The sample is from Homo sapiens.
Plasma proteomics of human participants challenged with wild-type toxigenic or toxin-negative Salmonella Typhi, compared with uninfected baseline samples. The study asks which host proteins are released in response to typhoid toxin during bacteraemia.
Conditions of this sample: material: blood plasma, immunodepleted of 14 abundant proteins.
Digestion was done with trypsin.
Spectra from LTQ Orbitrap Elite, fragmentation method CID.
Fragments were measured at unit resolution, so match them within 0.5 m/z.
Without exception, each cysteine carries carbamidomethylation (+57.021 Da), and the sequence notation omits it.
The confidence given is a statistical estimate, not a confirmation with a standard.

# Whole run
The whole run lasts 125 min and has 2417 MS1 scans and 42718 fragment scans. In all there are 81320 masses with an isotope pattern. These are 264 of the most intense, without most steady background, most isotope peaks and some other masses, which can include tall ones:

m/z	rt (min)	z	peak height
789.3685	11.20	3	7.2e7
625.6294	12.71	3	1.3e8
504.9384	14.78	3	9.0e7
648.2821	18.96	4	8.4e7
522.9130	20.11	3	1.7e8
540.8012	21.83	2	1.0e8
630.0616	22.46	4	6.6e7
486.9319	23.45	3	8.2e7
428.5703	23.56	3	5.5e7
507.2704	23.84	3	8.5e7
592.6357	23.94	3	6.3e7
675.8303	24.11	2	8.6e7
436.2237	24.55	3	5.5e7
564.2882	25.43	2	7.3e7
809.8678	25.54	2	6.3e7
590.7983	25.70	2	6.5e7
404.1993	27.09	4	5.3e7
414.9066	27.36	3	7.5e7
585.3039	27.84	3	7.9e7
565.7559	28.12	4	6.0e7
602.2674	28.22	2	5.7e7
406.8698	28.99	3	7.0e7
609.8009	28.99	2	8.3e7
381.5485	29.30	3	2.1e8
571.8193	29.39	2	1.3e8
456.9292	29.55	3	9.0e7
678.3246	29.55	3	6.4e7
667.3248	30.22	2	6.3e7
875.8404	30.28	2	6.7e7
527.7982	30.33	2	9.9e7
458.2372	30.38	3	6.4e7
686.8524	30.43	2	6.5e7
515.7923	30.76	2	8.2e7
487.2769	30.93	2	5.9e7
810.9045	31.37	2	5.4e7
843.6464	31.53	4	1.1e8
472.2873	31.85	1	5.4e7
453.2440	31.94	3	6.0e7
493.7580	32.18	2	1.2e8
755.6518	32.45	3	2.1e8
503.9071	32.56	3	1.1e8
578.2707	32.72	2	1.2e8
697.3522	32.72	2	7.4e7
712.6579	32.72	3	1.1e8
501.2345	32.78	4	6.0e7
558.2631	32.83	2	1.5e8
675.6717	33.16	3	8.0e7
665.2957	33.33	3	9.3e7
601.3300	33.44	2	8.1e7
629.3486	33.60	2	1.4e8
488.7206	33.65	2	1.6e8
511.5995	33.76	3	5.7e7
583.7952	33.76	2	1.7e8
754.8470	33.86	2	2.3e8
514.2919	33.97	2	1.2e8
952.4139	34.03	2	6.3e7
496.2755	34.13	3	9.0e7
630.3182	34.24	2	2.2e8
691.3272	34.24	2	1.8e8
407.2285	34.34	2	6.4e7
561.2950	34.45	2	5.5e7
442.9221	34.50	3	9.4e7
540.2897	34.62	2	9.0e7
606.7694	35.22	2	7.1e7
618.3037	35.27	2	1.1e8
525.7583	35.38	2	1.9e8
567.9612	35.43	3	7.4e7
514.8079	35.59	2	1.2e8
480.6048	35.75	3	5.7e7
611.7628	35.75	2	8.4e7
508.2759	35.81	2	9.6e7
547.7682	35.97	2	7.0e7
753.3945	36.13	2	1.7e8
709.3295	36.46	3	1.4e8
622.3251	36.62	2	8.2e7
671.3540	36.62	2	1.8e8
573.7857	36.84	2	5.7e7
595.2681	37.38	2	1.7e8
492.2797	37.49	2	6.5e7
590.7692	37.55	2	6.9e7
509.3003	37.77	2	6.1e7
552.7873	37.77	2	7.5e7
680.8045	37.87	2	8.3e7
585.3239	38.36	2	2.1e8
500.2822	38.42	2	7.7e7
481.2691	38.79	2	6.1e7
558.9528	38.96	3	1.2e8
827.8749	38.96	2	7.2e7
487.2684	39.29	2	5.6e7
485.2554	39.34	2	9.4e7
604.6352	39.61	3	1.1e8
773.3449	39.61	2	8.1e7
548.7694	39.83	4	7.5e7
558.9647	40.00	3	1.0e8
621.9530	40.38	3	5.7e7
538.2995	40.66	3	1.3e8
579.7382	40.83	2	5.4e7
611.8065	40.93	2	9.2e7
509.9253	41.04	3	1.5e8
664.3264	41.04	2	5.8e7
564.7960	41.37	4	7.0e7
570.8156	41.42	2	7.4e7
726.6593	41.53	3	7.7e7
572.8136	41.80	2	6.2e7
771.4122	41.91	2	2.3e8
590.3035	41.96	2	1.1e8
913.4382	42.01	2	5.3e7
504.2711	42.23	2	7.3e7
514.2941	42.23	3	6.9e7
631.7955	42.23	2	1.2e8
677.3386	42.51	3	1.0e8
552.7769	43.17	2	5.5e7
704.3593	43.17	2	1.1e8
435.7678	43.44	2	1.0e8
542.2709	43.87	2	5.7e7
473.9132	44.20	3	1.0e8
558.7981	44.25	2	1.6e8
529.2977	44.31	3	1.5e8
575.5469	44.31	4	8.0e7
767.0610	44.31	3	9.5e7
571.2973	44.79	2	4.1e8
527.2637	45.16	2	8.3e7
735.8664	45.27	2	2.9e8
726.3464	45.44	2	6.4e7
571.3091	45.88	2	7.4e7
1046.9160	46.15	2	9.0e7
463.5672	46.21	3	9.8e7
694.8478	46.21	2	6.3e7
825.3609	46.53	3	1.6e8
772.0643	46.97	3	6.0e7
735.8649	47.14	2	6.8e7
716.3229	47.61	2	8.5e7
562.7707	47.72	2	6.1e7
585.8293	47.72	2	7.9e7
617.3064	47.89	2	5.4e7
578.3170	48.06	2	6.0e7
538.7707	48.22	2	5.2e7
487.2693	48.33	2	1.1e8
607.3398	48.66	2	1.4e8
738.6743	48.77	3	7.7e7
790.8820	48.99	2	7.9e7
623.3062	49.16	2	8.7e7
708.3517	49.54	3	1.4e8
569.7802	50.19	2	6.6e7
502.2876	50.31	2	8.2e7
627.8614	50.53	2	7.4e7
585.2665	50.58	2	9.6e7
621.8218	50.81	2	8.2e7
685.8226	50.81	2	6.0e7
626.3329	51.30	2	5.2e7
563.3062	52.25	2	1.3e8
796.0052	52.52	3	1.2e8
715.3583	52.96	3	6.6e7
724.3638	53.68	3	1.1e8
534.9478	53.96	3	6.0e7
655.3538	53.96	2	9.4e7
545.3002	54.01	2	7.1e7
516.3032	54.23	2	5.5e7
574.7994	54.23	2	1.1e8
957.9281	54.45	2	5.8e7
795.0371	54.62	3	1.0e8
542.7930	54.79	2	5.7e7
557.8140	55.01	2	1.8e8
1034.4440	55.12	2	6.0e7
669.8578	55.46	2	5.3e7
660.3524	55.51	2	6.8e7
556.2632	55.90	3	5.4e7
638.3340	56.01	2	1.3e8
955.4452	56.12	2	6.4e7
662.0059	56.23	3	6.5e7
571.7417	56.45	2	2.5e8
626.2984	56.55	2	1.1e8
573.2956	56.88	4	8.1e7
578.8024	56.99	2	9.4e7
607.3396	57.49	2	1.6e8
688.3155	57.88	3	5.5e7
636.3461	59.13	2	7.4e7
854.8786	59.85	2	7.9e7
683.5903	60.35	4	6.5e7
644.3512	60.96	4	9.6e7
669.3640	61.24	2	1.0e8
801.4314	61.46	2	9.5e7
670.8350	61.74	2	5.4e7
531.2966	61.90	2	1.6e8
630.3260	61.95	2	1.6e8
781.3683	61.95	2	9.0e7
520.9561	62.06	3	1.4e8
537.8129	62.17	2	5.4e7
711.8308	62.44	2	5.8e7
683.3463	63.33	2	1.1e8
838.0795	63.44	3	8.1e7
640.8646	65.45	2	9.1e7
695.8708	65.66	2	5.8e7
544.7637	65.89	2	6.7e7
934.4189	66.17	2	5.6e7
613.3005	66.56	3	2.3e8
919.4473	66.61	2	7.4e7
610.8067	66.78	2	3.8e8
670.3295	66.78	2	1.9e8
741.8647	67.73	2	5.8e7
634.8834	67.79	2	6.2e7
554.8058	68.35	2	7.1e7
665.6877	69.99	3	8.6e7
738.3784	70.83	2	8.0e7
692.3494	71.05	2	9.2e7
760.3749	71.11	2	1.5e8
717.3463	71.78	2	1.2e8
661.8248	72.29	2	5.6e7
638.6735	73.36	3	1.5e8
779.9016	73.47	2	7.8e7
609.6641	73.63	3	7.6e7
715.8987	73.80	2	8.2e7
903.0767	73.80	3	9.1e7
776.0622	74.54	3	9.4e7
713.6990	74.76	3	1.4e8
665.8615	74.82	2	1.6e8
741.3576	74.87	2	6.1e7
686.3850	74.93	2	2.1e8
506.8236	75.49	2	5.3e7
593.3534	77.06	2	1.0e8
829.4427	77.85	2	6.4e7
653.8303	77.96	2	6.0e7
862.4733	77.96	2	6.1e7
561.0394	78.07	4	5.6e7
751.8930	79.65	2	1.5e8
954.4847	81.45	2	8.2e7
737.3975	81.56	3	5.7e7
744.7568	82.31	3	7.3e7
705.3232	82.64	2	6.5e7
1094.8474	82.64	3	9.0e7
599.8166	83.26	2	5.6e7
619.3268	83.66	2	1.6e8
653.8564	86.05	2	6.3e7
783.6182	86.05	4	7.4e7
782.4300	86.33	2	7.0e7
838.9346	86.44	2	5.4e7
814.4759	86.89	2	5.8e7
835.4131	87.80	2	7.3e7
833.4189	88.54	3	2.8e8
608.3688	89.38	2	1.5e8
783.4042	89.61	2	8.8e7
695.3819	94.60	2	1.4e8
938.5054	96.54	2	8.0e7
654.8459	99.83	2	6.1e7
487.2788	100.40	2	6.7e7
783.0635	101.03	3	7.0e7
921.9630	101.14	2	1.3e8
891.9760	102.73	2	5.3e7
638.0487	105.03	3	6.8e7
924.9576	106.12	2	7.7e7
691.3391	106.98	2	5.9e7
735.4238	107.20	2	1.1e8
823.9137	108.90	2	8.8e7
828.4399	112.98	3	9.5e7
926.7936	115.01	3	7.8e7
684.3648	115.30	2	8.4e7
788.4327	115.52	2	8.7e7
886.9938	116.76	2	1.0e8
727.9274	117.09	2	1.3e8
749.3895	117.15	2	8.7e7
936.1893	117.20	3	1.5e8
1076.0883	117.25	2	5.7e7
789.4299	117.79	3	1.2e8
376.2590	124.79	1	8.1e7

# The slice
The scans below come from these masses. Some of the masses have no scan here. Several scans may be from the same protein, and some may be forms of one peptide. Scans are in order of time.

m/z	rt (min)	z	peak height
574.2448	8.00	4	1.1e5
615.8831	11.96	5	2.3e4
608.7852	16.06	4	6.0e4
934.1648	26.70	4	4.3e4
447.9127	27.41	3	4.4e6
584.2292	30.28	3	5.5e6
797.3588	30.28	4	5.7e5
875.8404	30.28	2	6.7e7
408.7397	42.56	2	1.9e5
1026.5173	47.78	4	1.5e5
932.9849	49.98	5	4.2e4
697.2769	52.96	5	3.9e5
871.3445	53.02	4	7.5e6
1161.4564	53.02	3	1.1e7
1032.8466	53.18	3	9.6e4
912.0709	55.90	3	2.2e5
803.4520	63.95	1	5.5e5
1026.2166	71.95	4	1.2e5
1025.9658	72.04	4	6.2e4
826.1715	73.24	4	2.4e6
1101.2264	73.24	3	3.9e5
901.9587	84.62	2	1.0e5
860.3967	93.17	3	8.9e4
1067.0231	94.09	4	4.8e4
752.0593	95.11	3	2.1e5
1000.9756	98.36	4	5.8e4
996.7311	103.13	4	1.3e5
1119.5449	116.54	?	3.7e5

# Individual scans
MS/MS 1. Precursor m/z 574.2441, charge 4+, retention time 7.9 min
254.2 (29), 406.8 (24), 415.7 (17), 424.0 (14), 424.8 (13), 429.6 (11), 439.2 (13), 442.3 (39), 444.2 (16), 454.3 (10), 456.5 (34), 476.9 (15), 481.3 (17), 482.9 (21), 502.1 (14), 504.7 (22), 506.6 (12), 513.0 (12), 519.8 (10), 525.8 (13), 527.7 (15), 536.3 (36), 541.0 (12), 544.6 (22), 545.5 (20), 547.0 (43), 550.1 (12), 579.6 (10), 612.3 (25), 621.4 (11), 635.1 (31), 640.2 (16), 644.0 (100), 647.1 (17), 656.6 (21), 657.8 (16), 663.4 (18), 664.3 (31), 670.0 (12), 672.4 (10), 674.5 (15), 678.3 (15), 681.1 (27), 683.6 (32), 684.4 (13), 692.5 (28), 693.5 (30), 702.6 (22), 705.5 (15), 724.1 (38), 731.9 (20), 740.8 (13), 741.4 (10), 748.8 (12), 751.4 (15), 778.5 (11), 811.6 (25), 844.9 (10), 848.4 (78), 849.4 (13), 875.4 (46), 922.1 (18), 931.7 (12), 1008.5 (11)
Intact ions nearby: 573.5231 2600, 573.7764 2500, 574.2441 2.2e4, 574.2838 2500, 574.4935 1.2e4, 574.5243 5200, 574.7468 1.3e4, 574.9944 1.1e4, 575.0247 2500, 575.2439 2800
Annotated peaks: y3 (444.2) | y5 (664.3) | y6 (751.4) | y7 (848.4) | y8 (1008.5) | y10 2+ (612.3) | y11 2+ (692.5) | y12 2+ (740.8) | y15 2+ (875.4) | b2 (254.2) | b5 (674.5) | b8 2+ (456.5) | b9 2+ (536.3) | b11 2+ (644.0) | b12 2+ (724.1) | b11-H2O 2+ (635.1) | y7 M+1 (849.4)
Top hit: RPYQEGT(-h2o)PCSQCPSGYHCK
Confidence in the match: favoured
Other possibilities: RPYQE(-h2o)GTPCSQCPSGYHCK - outside chance
Protein: Peptidase inhibitor 16 (PI16, Q6UXB8)

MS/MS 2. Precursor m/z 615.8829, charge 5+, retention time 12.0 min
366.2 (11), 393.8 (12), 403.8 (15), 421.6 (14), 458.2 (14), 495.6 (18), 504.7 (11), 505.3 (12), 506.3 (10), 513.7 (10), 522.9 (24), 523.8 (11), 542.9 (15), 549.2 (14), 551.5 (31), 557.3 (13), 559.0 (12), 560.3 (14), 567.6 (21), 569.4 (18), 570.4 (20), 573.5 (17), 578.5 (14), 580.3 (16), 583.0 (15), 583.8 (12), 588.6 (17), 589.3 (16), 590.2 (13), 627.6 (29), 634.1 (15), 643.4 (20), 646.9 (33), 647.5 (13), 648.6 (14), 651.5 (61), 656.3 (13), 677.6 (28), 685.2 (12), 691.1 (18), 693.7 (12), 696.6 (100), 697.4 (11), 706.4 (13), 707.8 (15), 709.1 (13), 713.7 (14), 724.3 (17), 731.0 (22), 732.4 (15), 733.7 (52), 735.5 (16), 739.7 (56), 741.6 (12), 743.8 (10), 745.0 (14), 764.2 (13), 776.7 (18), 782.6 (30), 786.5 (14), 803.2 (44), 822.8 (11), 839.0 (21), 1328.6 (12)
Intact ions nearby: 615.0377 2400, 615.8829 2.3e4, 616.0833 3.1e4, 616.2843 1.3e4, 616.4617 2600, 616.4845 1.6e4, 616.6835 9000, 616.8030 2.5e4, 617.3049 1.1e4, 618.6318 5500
Annotated peaks: y5 (557.3) | y6 (685.2) | y7 (786.5) | y7 2+ (393.8) | y14 2+ (803.2) | y15 3+ (578.5) | y17 3+ (648.6) | y19 3+ (696.6) | y20 3+ (739.7) | y21 3+ (782.6) | b6 2+ (366.2)
Top hit: SKEEPCEEGSLPQSLHTHQDTQGTSHR
Confidence in the match: secure
Protein: Myelin regulatory factor (MYRF, Q9Y2G1)

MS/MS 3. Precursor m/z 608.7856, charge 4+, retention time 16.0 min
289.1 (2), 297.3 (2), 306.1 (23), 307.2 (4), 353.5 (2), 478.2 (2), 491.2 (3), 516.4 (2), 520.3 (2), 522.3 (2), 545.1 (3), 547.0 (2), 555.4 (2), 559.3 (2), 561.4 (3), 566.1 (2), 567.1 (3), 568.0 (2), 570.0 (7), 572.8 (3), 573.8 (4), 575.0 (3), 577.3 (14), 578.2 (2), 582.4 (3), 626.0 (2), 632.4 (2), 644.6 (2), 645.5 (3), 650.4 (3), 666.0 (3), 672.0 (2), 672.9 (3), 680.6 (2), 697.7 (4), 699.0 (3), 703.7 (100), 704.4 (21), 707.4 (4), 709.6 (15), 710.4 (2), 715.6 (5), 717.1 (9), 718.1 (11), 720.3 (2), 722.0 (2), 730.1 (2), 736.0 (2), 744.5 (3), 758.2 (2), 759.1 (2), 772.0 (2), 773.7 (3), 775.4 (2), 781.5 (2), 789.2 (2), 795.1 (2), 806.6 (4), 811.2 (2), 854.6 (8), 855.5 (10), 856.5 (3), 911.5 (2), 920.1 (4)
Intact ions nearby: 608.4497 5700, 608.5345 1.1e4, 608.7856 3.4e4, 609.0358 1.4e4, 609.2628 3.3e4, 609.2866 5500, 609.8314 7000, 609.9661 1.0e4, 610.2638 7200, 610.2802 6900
Annotated peaks: y2 (306.1) | y5 (577.3) | y12 2+ (775.4) | b12-H2O 2+ (717.1) | b18-H2O 3+ or b18-NH3 3+ (703.7) | b18 3+ or y18-NH3 3+ (709.6) | y5 M+1 (578.2)
Top hit: QCGHQISACHRDIYKGVDMR with an M+1 precursor
Confidence in the match: secure
Protein: Plasma kallikrein (KLKB1, P03952)

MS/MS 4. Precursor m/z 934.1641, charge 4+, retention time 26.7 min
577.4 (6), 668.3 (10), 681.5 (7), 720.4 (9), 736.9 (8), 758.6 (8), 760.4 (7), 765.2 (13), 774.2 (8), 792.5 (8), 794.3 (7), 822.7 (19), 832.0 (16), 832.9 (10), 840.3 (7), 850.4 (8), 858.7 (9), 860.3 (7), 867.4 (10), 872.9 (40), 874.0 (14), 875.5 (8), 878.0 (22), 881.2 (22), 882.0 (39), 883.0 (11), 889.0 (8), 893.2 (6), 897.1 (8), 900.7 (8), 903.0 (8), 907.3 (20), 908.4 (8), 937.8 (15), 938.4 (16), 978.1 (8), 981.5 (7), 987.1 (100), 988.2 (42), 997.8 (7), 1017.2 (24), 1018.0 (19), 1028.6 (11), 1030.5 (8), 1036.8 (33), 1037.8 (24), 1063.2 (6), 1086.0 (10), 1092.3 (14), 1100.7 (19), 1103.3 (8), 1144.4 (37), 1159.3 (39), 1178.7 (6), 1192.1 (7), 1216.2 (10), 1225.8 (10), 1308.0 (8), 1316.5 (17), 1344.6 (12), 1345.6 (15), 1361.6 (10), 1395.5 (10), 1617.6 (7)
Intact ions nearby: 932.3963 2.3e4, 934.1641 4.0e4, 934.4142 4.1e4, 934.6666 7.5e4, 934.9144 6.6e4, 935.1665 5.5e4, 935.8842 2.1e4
Annotated peaks: y12 (1361.6) | y12 2+ (681.5) | y16 2+ (937.8) | y17 2+ (987.1) | y18 2+ (1036.8) | y19 2+ (1100.7) | y20 2+ (1144.4) | y23 2+ (1316.5) | y23 3+ (878.0) | y24 3+ (897.1) | y25 2+ (1395.5) | y27 3+ (1017.2) | y30 3+ (1159.3) | y31 3+ (1192.1) | b9 (1103.3) | b14 2+ (832.0) | y5-NH3 (577.4) | y8-H2O (875.5) | y17-H2O 2+ (978.1) | b5-NH3 (668.3) | y7 or b6-NH3 (765.2) | y24 2+ or y12-NH3 (1344.6)
Top hit: CVCKHPYTGPSCSQVVPVCRPNPCQNGATCSR
Confidence in the match: secure
Protein: Factor VII-activating protease (HABP2, Q14520)

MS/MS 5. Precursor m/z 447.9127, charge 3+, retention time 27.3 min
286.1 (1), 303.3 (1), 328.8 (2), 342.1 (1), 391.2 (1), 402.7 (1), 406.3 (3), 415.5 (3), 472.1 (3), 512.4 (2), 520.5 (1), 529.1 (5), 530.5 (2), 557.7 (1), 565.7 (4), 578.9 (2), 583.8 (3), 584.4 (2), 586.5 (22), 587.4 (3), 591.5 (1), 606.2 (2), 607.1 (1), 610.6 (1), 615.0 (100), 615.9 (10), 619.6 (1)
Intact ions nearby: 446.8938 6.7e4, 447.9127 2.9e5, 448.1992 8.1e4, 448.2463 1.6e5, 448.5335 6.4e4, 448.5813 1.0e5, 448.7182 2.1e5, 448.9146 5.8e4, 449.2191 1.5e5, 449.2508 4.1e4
Annotated peaks: y9 2+ (529.1) | y10 2+ (586.5) | y11 2+ (615.0) | b4 (415.5) | b5 (472.1)
Top hit: IGDEGRLAVHFK
Confidence in the match: favoured

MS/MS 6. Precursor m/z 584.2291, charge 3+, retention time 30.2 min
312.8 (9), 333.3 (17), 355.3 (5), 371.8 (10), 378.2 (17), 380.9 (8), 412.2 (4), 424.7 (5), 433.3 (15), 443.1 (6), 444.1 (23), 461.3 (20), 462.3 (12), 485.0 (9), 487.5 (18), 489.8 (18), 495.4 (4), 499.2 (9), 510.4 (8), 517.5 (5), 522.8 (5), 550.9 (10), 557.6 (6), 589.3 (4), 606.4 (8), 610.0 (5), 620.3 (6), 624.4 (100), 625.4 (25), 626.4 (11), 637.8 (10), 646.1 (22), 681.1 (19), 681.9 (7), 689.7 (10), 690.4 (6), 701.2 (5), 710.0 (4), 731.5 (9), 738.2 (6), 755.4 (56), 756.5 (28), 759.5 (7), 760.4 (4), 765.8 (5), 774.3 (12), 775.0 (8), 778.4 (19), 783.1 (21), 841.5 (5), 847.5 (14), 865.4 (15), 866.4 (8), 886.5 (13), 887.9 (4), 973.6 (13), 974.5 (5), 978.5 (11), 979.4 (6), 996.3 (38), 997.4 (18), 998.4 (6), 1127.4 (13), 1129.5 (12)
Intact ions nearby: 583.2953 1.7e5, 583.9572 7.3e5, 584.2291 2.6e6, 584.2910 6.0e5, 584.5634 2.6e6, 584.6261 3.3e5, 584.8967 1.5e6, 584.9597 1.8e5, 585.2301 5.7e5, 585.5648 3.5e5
Annotated peaks: y3 (333.3) | y4 (461.3) | y5 (624.4) | y5 2+ (312.8) | y6 (755.4) | y6 2+ (378.2) | y7 (886.5) | y8 (973.6) | y8 2+ (487.5) | y9 2+ (522.8) | y14 2+ (783.1) | b6 (620.3) | b8 (778.4) | b9 (865.4) | b9 2+ (433.3) | b10 (996.3) | b11 (1127.4) | b13 2+ (710.0) | y5-H2O (606.4) | b4-H2O (355.3) | b8-H2O 2+ (380.9) | b10-H2O (978.5) | b10-H2O 2+ (489.8) | b12 2+ or y11 2+ (646.1) | y5 M+1 (625.4) | y6 M+1 (756.5) | b9 M+1 (866.4) | y8 M+1 (974.5) | b10-H2O M+1 (979.4) | b10 M+1 (997.4)
Top hit: ADGESCSASMMYQEGK
Confidence in the match: secure
Protein: Antithrombin-III (SERPINC1, P01008)

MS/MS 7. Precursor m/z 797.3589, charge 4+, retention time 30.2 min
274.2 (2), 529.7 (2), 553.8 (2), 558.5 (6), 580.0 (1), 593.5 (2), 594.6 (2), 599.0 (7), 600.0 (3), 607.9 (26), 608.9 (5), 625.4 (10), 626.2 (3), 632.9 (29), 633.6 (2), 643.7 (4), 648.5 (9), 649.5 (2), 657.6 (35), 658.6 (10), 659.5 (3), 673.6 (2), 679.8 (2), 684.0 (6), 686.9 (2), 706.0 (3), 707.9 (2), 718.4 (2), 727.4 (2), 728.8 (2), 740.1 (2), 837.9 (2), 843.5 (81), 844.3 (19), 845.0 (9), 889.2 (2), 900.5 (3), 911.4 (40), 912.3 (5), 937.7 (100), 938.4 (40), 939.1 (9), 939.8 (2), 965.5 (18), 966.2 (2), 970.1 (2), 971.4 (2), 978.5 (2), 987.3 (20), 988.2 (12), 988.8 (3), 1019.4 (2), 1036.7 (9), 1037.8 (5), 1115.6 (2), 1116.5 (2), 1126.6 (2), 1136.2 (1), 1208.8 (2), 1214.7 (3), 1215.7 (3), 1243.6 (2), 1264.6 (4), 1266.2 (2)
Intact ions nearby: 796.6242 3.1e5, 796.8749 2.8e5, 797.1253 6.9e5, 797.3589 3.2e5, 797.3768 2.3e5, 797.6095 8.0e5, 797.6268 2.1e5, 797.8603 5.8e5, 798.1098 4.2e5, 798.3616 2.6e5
Against scan 4, this peptide measures about 547.22 Da lighter. The peaks in common include scan 4's y16 2+ and y18 2+. Shifted by that mass, divided by the ion's charge: that scan's b14 2+ to 558.5 (b10 2+ here).
Annotated peaks: y11 (1264.6) | y11 2+ (632.9) | y15 2+ (889.2) | y16 2+ (937.7) | y18 2+ (1036.7) | b8 (900.5) | b9 (987.3) | b10 2+ (558.5) | b11 (1214.7) | b11 2+ (607.9) | b12 2+ (657.6) | b12-H2O 2+ (648.5) | y16 3+ or a6 (625.4) | b9 M+1 (988.2) | b11 M+1 (1215.7)
Top hit: HPYTGPSCSQVVPVCRPNPCQNGATCSR
Confidence in the match: probable
Protein: Factor VII-activating protease (HABP2, Q14520)

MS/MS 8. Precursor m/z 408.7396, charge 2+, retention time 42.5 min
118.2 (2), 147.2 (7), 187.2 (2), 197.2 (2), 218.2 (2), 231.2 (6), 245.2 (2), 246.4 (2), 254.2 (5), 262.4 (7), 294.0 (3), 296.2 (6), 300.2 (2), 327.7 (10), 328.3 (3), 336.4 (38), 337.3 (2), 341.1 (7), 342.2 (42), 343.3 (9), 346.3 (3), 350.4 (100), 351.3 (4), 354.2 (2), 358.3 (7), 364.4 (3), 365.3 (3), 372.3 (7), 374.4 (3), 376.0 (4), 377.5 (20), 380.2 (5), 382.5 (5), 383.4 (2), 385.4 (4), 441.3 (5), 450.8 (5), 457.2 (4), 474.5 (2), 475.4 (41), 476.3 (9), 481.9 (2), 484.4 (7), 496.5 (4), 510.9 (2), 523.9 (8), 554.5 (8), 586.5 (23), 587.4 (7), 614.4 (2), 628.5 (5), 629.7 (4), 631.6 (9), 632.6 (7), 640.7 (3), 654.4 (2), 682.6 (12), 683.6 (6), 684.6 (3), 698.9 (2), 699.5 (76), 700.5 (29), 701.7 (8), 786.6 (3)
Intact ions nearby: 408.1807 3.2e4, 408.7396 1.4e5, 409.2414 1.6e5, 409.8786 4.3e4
Annotated peaks: y1 (118.2) | y2 (231.2) | y4 (475.4) | y5 (631.6) | b3 (342.2) | b5 (586.5) | b6 (699.5) | b6 2+ (350.4) | b6-NH3 (682.6) | y4 M+1 (476.3) | b5 M+1 (587.4) | b6-NH3 M+1 (683.6) | b6 M+1 (700.5)
Top hit: ANRPFLV
Confidence in the match: probable
Protein: Antithrombin-III (SERPINC1, P01008)

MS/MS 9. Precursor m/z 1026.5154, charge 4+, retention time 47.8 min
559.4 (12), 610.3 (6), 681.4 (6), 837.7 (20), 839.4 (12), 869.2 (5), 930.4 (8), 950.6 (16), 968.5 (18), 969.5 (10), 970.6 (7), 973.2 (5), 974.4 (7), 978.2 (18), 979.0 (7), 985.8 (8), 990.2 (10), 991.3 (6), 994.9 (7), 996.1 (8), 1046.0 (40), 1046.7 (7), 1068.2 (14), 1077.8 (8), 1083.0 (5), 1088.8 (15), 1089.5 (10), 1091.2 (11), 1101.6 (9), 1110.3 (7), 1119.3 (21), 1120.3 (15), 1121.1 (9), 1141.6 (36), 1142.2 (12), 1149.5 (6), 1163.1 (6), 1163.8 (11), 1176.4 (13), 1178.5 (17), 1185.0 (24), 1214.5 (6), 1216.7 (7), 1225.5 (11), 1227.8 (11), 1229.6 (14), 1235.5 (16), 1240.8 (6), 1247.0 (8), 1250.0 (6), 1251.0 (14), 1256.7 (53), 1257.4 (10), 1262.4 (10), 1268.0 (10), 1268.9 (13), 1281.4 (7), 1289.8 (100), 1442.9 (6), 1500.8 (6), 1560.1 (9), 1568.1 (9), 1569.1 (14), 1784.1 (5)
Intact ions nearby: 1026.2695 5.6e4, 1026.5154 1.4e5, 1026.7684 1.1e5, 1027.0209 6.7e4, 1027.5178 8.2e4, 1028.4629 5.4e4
Annotated peaks: y11 2+ (610.3) | y21 2+ (1091.2) | y24 2+ (1225.5) | y25 2+ (1289.8) | y30 3+ (1046.0) | y33 3+ (1141.6) | y34 3+ (1185.0) | y35 3+ (1227.8) | y36 3+ (1256.7) | b6 (681.4) | b8 (839.4) | b9 (968.5) | b28 2+ (1442.9) | b36 3+ (1229.6) | y24-H2O 2+ (1216.7) | b22-H2O 2+ (1149.5) | y23 2+ or b11-H2O (1176.4) | b9 M+1 (969.5)
Top hit: VHVSEEGTEPEAM(ox)LQVLGPKPALPAGTEDTAKEDAAN(deam)RK
Confidence in the match: outside chance
Other possibilities: VHVSEEGTEPEAM(ox)LQVLGPKPALPAGTEDTAKEDAANRK with an M+1 precursor - outside chance; VHVSEEGTEPEAM(ox)LQVLGPKPALPAGTEDTAKEDAANR(cit)K - outside chance
Protein: Gelsolin (GSN, P06396), if the peptide is right

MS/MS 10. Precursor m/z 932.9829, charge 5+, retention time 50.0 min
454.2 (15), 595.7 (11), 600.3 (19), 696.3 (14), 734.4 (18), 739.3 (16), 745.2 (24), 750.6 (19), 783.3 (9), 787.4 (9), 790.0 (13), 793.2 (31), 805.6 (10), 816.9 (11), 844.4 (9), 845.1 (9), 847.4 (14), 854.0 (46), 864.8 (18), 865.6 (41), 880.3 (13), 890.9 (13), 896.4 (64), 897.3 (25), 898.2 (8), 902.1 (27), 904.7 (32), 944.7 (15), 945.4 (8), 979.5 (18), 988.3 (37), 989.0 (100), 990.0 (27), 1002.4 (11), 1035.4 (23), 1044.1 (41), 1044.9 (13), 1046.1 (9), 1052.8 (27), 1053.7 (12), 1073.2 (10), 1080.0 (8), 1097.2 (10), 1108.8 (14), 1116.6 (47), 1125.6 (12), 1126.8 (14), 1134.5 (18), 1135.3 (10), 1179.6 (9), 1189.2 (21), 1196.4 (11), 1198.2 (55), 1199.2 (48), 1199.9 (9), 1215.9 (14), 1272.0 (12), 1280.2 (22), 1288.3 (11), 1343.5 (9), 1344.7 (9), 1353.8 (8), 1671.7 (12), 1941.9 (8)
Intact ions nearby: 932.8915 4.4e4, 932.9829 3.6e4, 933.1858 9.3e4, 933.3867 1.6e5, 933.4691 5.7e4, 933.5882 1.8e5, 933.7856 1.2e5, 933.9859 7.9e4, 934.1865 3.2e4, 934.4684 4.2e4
Annotated peaks: y5 (600.3) | y15 2+ (945.4) | y16 2+ (988.3) | b10 (1179.6) | b17 2+ (1073.2) | b18 2+ (1116.6) | b19 2+ (1198.2) | b21 2+ (1343.5) | b21 3+ (896.4) | b12 2+ or y12 2+ (734.4) | y19 2+ or b29 3+ (1215.9)
Top hit: CTEGFNVDKKCQCDELCSYYQSCCTDYTAECKPQVTR
Confidence in the match: probable
Protein: Vitronectin (VTN, P04004)

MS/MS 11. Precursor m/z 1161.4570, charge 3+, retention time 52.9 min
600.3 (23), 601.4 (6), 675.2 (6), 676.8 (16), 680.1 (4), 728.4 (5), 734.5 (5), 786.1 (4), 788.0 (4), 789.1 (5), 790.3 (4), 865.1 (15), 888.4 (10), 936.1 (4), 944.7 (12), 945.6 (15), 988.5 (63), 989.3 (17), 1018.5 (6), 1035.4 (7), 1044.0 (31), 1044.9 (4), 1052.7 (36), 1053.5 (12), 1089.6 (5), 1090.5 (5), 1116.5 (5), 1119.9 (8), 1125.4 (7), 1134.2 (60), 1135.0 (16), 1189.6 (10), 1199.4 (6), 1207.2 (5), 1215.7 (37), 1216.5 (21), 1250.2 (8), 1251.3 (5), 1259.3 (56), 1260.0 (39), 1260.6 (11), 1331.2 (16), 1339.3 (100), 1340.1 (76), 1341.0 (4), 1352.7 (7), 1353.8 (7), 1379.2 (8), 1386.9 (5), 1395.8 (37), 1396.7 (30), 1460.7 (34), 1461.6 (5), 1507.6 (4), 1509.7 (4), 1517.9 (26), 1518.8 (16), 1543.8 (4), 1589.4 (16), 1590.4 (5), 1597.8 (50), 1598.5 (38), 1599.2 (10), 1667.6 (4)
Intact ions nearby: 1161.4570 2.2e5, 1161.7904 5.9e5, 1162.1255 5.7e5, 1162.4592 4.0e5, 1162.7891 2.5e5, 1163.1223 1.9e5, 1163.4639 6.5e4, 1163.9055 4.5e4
Annotated peaks: y5 (600.3) | y6 (728.4) | y7 (888.4) | y10 (1189.6) | y11 (1352.7) | y11 2+ (676.8) | y12 2+ (734.5) | y14 2+ (865.1) | y15 2+ (944.7) | y16 2+ (988.5) | y17 2+ (1052.7) | y18 2+ (1134.2) | y19 2+ (1215.7) | y20 2+ (1259.3) | y21 2+ (1339.3) | y22 2+ (1395.8) | y24 2+ (1517.9) | y25 2+ (1597.8) | b11 (1507.6) | b5-H2O (675.2) | b8-H2O (1035.4) | b9-NH3 (1199.4) | y5 M+1 (601.4) | y11 M+1 (1353.8)
Top hit: CQCDELCSYYQSCCTDYTAECKPQVTR
Confidence in the match: secure
Protein: Vitronectin (VTN, P04004)

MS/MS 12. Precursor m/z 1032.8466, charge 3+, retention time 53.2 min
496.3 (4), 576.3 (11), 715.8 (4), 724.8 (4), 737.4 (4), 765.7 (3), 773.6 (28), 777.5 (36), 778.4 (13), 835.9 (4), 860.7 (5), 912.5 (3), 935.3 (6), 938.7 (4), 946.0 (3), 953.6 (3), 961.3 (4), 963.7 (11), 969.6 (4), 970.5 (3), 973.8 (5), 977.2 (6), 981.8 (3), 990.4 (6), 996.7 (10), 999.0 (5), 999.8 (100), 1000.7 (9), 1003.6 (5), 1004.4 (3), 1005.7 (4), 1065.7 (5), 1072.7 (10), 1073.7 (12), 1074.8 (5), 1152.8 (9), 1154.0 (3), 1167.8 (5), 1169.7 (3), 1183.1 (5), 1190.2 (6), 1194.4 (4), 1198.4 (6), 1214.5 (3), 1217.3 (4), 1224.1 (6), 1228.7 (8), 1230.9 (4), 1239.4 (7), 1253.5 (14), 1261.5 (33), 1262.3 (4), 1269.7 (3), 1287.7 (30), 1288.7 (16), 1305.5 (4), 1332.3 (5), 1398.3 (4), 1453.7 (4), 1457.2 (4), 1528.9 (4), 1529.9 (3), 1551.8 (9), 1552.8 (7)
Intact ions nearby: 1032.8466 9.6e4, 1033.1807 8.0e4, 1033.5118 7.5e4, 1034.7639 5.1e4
Annotated peaks: y6 (576.3) | y11 (1072.7) | y13 (1228.7) | y15 (1551.8) | y22 2+ (1198.4) | y23 2+ (1262.3) | b14 2+ (773.6) | b17 2+ (963.7) | b23 2+ (1261.5) | b25 2+ (1332.3) | b11-H2O (1169.7) | b24-H2O 2+ (1287.7) | y23-H2O 2+ or y23-NH3 2+ (1253.5) | y15 M+1 (1552.8)
Top hit: TSAGTRQPQFISRDWHGVPGQVDAAMAGR
Confidence in the match: probable
Protein: Vitronectin (VTN, P04004)

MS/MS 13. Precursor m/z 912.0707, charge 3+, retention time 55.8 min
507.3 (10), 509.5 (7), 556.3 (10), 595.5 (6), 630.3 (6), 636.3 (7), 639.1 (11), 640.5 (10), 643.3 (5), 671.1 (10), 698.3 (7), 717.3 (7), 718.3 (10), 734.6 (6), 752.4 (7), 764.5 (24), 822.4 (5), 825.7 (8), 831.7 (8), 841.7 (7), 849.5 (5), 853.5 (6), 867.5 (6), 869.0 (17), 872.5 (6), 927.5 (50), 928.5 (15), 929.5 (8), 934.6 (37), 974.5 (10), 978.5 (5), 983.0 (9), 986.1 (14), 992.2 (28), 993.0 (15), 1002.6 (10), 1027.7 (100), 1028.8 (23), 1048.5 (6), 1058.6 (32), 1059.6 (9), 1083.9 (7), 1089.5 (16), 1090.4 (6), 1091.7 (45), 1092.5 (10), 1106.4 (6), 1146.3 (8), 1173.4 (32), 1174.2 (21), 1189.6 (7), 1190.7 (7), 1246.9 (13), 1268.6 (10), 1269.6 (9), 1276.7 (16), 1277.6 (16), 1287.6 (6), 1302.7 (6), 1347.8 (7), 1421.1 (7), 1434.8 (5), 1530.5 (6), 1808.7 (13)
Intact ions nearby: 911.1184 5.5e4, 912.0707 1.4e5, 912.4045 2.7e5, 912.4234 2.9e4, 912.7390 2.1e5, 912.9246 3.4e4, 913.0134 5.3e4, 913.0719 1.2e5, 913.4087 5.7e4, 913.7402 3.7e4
Annotated peaks: y4 (507.3) | y5 (636.3) | y6 (764.5) | y7 (927.5) | y8 (1058.6) | y9 (1189.6) | y9 2+ (595.5) | y10 (1276.7) | y10 2+ (639.1) | y11 (1347.8) | y12 (1434.8) | y12 2+ (718.3) | y14 2+ (841.7) | y16 2+ (934.6) | y17 2+ (992.2) | y18 2+ (1027.7) | y19 2+ (1091.7) | y20 2+ (1173.4) | y21 2+ (1246.9) | b6 (752.4) | b7 (867.5) | b17 2+ (986.1) | y17-H2O 2+ (983.0) | b7-H2O (849.5) | y7 M+1 (928.5) | y8 M+1 (1059.6)
Top hit: ELFYKADGESCSASMMYQEGKFR
Confidence in the match: secure
Protein: Antithrombin-III (SERPINC1, P01008)

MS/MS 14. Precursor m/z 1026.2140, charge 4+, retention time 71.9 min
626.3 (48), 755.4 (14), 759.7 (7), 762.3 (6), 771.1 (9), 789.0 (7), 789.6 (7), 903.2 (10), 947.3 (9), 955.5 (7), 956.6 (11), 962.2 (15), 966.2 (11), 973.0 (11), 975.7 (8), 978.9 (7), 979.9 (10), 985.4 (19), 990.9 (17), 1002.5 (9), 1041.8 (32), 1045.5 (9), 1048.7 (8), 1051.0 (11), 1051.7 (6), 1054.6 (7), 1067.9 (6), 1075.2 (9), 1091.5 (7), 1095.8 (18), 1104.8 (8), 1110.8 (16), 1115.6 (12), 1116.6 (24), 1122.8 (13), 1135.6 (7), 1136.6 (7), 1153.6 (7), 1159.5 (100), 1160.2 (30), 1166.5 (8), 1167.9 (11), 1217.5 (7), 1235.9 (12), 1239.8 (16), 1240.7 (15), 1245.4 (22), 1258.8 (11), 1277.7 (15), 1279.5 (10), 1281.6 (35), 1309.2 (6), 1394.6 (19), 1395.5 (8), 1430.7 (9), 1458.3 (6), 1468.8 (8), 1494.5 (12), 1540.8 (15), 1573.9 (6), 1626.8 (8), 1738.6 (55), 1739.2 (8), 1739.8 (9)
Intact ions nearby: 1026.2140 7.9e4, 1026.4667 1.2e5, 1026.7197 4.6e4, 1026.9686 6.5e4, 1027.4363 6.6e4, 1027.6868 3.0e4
Annotated peaks: y5 (626.3) | y6 (755.4) | y8 (955.5) | y9 (1115.6) | y13 (1540.8) | y13 2+ (771.1) | y16 2+ (962.2) | y19 2+ (1095.8) | y21 2+ (1239.8) | y25 2+ (1468.8) | b11 (1166.5) | b13 (1394.6) | b18 2+ (985.4) | b19 2+ (1041.8) | b22 2+ (1217.5) | b23 2+ (1281.6) | b26 3+ (973.0) | b27 2+ (1494.5) | b30 3+ (1116.6) | b31 2+ (1738.6) | b33 3+ (1245.4) | b34 3+ (1277.7) | b13 M+1 (1395.5)
Top hit: AHGEDDGEEILLDTQ(deam)CQGLPRPEPQEACSLEPCPPR
Confidence in the match: uncertain
Other possibilities: AHGEDDGEEILLDTQCQ(deam)GLPRPEPQEACSLEPCPPR - outside chance
Protein: A disintegrin and metalloproteinase with thrombospondin motifs 13 (ADAMTS13, Q76LX8)

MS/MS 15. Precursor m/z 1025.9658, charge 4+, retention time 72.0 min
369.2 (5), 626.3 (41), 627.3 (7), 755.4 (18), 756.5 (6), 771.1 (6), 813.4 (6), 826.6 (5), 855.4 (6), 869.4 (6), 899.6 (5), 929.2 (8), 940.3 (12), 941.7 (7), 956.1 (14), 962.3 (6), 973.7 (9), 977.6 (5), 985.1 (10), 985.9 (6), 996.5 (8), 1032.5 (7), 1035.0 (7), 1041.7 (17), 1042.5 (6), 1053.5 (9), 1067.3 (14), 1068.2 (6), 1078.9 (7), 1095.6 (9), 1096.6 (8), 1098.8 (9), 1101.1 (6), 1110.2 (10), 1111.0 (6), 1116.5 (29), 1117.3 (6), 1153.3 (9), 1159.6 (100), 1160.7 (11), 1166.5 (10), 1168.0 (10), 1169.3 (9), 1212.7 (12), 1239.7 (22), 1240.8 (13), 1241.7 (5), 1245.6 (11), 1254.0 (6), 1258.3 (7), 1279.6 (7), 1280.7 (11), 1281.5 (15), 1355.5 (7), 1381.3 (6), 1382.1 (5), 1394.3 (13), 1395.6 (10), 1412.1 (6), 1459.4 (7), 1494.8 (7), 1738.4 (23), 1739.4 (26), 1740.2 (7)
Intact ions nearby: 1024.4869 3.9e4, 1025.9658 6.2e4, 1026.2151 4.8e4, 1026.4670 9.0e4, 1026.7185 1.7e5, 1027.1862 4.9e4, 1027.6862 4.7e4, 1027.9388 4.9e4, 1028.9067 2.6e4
Annotated peaks: y3 (369.2) | y5 (626.3) | y6 (755.4) | y18 2+ (1067.3) | y19 2+ (1095.6) | y21 2+ (1239.7) | y24 2+ (1412.1) | b9 (940.3) | b10 (1053.5) | b11 (1166.5) | b12 (1279.6) | b18 2+ (985.1) | b19 2+ (1041.7) | b21 2+ (1168.0) | b23 2+ (1281.5) | b30 3+ (1116.5) | b31 2+ (1738.4) | b19-H2O 2+ (1032.5) | y5 M+1 (627.3) | y6 M+1 (756.5)
Top hit: AHGEDDGEEILLDTQCQGLPRPEPQEACSLEPCPPR
Confidence in the match: secure
Protein: A disintegrin and metalloproteinase with thrombospondin motifs 13 (ADAMTS13, Q76LX8)

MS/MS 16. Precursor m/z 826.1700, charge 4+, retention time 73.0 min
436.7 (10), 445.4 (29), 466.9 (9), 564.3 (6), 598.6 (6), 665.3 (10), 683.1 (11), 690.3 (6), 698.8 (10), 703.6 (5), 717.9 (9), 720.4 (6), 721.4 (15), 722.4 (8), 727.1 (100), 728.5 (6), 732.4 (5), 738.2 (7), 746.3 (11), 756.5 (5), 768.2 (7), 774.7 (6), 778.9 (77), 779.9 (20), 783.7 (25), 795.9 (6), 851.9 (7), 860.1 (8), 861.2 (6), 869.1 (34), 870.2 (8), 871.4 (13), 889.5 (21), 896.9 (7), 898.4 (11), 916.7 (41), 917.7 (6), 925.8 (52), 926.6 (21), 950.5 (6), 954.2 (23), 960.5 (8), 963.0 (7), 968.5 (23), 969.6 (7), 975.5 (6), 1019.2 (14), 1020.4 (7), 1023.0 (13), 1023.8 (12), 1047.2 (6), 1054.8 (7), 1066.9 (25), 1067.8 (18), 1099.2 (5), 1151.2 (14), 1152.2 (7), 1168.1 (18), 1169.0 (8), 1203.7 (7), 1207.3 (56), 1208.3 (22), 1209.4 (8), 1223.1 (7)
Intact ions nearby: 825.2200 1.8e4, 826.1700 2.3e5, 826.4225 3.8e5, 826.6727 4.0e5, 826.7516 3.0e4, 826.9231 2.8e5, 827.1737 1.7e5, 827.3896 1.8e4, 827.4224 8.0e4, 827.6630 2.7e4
Annotated peaks: y7 (721.4) | y9 (889.5) | y9 2+ (445.4) | y15 2+ (727.1) | y16 2+ (783.7) | y20 2+ (1019.2) | y21 2+ (1054.8) | y23 2+ (1168.1) | y23 3+ (778.9) | b9 (968.5) | b16 2+ (869.1) | b17 2+ (925.8) | b20 2+ (1066.9) | b23 2+ (1207.3) | y9-H2O (871.4) | b7-H2O (720.4) | b9-H2O (950.5) | b17-H2O 2+ (916.7) | b13 2+ or y14 2+ (698.8) | y7 M+1 (722.4) | b9 M+1 (969.6)
Top hit: VHVSEEGTEPEAMLQVLGPKPALPAGTEDTAK
Confidence in the match: secure
Protein: Gelsolin (GSN, P06396)

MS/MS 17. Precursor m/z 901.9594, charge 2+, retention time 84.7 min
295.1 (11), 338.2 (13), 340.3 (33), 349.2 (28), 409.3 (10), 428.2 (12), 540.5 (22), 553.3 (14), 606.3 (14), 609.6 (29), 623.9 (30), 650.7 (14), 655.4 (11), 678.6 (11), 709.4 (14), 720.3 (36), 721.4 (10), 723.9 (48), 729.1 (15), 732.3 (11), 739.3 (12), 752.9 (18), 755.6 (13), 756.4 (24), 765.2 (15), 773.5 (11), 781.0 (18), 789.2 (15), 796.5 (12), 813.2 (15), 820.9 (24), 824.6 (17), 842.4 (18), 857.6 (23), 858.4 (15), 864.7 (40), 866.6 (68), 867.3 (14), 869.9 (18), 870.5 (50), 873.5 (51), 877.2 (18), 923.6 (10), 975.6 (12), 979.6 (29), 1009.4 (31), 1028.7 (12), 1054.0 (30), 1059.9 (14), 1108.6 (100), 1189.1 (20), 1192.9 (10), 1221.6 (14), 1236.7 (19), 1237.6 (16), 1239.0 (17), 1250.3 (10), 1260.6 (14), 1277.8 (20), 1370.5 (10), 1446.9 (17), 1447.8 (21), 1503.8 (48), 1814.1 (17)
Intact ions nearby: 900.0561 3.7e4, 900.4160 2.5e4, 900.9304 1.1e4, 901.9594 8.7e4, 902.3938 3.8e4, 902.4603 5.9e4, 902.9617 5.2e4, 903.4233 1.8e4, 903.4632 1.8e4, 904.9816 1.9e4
Annotated peaks: y2 (338.2) | y7 (864.7) | y8 (979.6) | y9 (1108.6) | y10 (1236.7) | y12 (1446.9) | y12 2+ (723.9) | y13 (1503.8) | b7 (824.6) | b11-NH3 (1221.6) | b13-H2O (1447.8) | a7 (796.5) | y5 or b6-NH3 (678.6) | y10 M+1 (1237.6)
Top hit: IWGPLQEDADIQVYR
Confidence in the match: secure
Protein: A disintegrin and metalloproteinase with thrombospondin motifs 13 (ADAMTS13, Q76LX8)

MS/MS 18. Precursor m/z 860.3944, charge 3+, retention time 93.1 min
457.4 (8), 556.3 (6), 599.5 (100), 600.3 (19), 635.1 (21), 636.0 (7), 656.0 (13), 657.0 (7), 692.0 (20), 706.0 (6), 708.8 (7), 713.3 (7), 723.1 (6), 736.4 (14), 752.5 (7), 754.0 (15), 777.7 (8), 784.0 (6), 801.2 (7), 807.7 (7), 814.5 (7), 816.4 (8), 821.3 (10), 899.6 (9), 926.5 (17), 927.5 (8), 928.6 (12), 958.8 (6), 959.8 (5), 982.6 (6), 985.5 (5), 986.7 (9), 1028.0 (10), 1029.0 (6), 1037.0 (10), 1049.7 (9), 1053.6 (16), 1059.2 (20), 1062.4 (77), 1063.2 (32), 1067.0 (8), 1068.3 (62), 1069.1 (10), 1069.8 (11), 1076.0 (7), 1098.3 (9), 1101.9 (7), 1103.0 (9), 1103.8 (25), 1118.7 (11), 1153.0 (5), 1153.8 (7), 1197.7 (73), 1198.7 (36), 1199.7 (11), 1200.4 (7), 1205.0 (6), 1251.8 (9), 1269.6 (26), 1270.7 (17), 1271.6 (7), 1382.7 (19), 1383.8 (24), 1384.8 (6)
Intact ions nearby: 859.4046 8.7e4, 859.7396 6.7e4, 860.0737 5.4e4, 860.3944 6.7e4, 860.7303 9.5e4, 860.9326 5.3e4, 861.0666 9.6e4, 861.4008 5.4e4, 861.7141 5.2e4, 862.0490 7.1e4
Annotated peaks: y11 (1197.7) | y21 2+ (1028.0) | b11 (1068.3) | b13 2+ (635.1) | y4-H2O (556.3) | y22-H2O 2+ (1062.4) | b12 2+ or y11 2+ (599.5) | b15 2+ or y14 2+ (692.0) | y14 or b15 (1382.7) | b11 M+1 (1069.1) | y11 M+1 (1198.7)
Top hit: HEDGSLSPTGSEAGGGGEGEPPRDKR
Confidence in the match: uncertain
Protein: Zinc finger homeobox protein 2 (ZFHX2, Q9C0A1), if the peptide is right

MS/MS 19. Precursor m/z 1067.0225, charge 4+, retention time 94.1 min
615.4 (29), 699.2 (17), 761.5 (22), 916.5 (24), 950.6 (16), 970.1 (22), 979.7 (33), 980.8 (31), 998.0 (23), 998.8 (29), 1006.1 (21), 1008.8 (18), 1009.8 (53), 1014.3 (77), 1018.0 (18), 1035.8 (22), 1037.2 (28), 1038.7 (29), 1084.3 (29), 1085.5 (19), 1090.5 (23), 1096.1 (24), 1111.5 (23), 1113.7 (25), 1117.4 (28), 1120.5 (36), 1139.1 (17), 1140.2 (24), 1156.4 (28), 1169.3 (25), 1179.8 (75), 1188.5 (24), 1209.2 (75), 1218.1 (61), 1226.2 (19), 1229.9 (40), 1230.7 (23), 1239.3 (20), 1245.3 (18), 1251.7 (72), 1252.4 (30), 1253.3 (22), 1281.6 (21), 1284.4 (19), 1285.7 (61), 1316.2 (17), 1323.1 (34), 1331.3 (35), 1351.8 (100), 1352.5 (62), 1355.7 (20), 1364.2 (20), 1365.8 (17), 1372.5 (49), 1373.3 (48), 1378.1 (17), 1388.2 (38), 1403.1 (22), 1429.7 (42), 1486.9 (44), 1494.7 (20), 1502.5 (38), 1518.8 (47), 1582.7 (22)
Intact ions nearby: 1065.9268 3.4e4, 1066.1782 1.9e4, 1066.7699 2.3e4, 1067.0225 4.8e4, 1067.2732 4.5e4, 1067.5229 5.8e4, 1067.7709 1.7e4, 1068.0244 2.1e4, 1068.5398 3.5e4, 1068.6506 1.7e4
Annotated peaks: y7 (761.5) | y9 (979.7) | y11 (1229.9) | y17 2+ (1008.8) | y19 2+ (1117.4) | y26 2+ (1502.5) | y29 3+ (1111.5) | y33 3+ (1251.7) | y36 3+ (1351.8) | y24 3+ or b9-NH3 (916.5)
Top hit: VLSNVESGFSLKPCALSEIGCHM(ox)NIFQHLAFSDVDVAR with an M+1 precursor
Confidence in the match: favoured
Protein: Plasma kallikrein (KLKB1, P03952), if the peptide is right

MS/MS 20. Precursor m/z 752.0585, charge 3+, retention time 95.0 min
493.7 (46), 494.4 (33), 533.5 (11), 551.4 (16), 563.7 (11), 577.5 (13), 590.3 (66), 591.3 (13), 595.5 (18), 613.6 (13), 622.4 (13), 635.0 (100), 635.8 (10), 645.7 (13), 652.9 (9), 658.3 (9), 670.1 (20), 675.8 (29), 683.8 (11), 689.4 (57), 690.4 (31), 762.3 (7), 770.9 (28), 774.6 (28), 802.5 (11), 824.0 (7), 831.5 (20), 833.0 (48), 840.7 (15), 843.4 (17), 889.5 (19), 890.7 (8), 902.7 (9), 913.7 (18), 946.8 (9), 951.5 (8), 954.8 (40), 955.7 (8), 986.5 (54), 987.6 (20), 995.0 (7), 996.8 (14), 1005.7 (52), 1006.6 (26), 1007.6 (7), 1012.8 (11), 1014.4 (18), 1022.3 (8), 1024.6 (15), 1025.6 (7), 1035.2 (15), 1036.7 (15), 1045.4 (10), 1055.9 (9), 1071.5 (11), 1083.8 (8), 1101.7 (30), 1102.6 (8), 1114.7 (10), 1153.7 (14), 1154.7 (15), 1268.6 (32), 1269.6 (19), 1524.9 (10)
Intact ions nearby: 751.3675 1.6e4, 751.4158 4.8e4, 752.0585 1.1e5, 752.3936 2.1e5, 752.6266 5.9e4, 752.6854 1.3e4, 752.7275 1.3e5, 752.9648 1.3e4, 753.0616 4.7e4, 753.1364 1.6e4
Annotated peaks: nothing assigned
Top hit: not identified

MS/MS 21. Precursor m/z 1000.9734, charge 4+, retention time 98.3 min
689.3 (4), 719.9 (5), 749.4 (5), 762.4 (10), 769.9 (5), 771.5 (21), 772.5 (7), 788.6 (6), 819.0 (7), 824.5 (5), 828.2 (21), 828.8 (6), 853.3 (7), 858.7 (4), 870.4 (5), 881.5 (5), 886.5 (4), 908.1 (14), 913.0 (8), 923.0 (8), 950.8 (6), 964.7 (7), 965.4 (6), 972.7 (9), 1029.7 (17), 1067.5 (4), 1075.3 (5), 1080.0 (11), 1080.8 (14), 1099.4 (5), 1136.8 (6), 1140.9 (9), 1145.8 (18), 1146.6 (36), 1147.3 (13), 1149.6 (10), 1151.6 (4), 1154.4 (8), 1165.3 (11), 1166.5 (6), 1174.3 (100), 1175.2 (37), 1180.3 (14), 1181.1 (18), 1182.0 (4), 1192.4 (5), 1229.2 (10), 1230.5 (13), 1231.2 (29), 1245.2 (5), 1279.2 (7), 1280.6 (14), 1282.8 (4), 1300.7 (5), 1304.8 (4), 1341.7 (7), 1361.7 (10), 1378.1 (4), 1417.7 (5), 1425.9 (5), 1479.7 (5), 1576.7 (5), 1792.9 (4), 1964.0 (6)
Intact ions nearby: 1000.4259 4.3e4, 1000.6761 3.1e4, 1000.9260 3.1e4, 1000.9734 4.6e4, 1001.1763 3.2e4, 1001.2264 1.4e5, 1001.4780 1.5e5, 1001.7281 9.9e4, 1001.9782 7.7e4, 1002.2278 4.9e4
Annotated peaks: y12 (1576.7) | y13 2+ (824.5) | y17 2+ (1029.7) | y18 2+ (1080.0) | y19 2+ (1145.8) | y20 2+ (1174.3) | y21 2+ (1230.5) | y23 2+ (1361.7) | y23 3+ (908.1) | y24 2+ (1425.9) | y30 3+ (1146.6) | y31 3+ (1180.3) | b9 (965.4) | b11 (1151.6) | b14 2+ (771.5) | b15 2+ (828.2) | b18 2+ (972.7) | y20-H2O 2+ (1165.3) | b14-H2O 2+ (762.4) | b17-H2O 2+ (913.0)
Top hit: HLIVTPSGCGEQN(deam)M(ox)IGMTPTVIAVHYLDETEQWEK
Confidence in the match: uncertain
Other possibilities: HLIVTPSGCGEQ(deam)NM(ox)IGMTPTVIAVHYLDETEQWEK - outside chance; HLIVTPSGCGEQNM(ox)IGMTPTVIAVHYLDETEQ(deam)WEK - outside chance
Protein: Complement C3 (C3, P01024), if the peptide is right

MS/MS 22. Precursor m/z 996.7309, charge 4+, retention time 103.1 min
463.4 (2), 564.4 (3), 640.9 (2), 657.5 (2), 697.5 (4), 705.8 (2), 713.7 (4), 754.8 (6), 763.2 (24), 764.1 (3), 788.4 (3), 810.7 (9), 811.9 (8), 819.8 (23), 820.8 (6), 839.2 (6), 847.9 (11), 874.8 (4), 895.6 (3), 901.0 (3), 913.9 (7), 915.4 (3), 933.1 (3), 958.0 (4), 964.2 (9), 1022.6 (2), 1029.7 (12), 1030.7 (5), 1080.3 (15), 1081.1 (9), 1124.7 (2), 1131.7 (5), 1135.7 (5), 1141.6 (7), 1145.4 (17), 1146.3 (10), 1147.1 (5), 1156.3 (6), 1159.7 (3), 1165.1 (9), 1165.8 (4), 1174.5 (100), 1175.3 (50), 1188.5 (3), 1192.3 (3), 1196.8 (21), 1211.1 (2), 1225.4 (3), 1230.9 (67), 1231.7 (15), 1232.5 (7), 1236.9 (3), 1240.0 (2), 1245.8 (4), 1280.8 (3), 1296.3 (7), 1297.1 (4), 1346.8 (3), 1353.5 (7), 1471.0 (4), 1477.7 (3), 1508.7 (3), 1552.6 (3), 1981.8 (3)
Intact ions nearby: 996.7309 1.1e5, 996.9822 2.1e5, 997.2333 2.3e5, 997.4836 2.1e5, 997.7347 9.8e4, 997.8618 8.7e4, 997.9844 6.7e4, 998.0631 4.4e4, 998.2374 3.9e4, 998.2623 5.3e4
Annotated peaks: y11 (1477.7) | y17 2+ (1029.7) | y18 2+ (1080.3) | y19 2+ (1145.4) | y20 2+ (1174.5) | y21 2+ (1230.9) | y22 2+ (1296.3) | y23 2+ (1353.5) | b4 (463.4) | b5 (564.4) | b10 (1022.6) | b13 2+ (697.5) | b14 2+ (763.2) | b15 2+ (819.8) | b16 2+ (847.9) | b18 2+ (964.2) | y20-H2O 2+ (1165.1)
Top hit: HLIVTPSGCGEQNMIGMTPTVIAVHYLDETEQWEK
Confidence in the match: probable
Protein: Complement C3 (C3, P01024)

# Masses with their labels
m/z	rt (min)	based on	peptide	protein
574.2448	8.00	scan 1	RPYQEGT(-h2o)PCSQCPSGYHCK (site uncertain)	PI16
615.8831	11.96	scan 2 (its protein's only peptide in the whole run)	SKEEPCEEGSLPQSLHTHQDTQGTSHR	MYRF (rests on one peptide)
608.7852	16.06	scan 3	QCGHQISACHRDIYKGVDMR with an M+1 precursor	KLKB1
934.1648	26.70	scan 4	CVCKHPYTGPSCSQVVPVCRPNPCQNGATCSR	HABP2
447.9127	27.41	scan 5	IGDEGRLAVHFK (uncertain)	-
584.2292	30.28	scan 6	ADGESCSASMMYQEGK	SERPINC1
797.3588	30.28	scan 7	HPYTGPSCSQVVPVCRPNPCQNGATCSR	HABP2
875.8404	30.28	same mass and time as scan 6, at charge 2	ADGESCSASMMYQEGK	SERPINC1
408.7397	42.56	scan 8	ANRPFLV	SERPINC1
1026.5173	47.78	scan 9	VHVSEEGTEPEAM(ox)LQVLGPKPALPAGTEDTAKEDAAN(deam)RK (only a guess)	GSN, if the peptide is right
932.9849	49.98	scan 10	CTEGFNVDKKCQCDELCSYYQSCCTDYTAECKPQVTR	VTN
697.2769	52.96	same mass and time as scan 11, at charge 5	CQCDELCSYYQSCCTDYTAECKPQVTR	VTN
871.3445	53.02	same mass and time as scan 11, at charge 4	CQCDELCSYYQSCCTDYTAECKPQVTR	VTN
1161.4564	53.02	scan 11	CQCDELCSYYQSCCTDYTAECKPQVTR	VTN
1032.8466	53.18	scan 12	TSAGTRQPQFISRDWHGVPGQVDAAMAGR	VTN
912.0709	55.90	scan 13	ELFYKADGESCSASMMYQEGKFR	SERPINC1
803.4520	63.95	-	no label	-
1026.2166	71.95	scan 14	AHGEDDGEEILLDTQ(deam)CQGLPRPEPQEACSLEPCPPR (site uncertain)	ADAMTS13
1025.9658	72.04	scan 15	AHGEDDGEEILLDTQCQGLPRPEPQEACSLEPCPPR	ADAMTS13
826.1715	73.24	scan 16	VHVSEEGTEPEAMLQVLGPKPALPAGTEDTAK	GSN
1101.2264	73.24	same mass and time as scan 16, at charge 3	VHVSEEGTEPEAMLQVLGPKPALPAGTEDTAK	GSN
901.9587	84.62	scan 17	IWGPLQEDADIQVYR	ADAMTS13
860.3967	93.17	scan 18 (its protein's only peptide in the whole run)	HEDGSLSPTGSEAGGGGEGEPPRDKR (uncertain)	ZFHX2, if the peptide is right (rests on one peptide)
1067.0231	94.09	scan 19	VLSNVESGFSLKPCALSEIGCHM(ox)NIFQHLAFSDVDVAR with an M+1 precursor (uncertain)	KLKB1, if the peptide is right
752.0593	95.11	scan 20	no label	-
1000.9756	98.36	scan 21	HLIVTPSGCGEQN(deam)M(ox)IGMTPTVIAVHYLDETEQWEK (only a guess)	C3, if the peptide is right
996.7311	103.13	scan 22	HLIVTPSGCGEQNMIGMTPTVIAVHYLDETEQWEK	C3
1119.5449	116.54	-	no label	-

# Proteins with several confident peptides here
- Scans 4 and 7: 2 peptides of Factor VII-activating protease (HABP2, Q14520). These scans cover residues 136-167 of its 560 residues.
- Scans 6, 8 and 13: 3 peptides of Antithrombin-III (SERPINC1, P01008). These scans cover residues 269-291 and 436-442 of its 464 residues.
- Scans 10, 11 and 12: 3 peptides of Vitronectin (VTN, P04004). These scans cover residues 28-64 and 325-353 of its 478 residues.
- Scans 14, 15 and 17: 2 peptides of A disintegrin and metalloproteinase with thrombospondin motifs 13 (ADAMTS13, Q76LX8). These scans cover residues 645-659 and 980-1015 of its 1427 residues.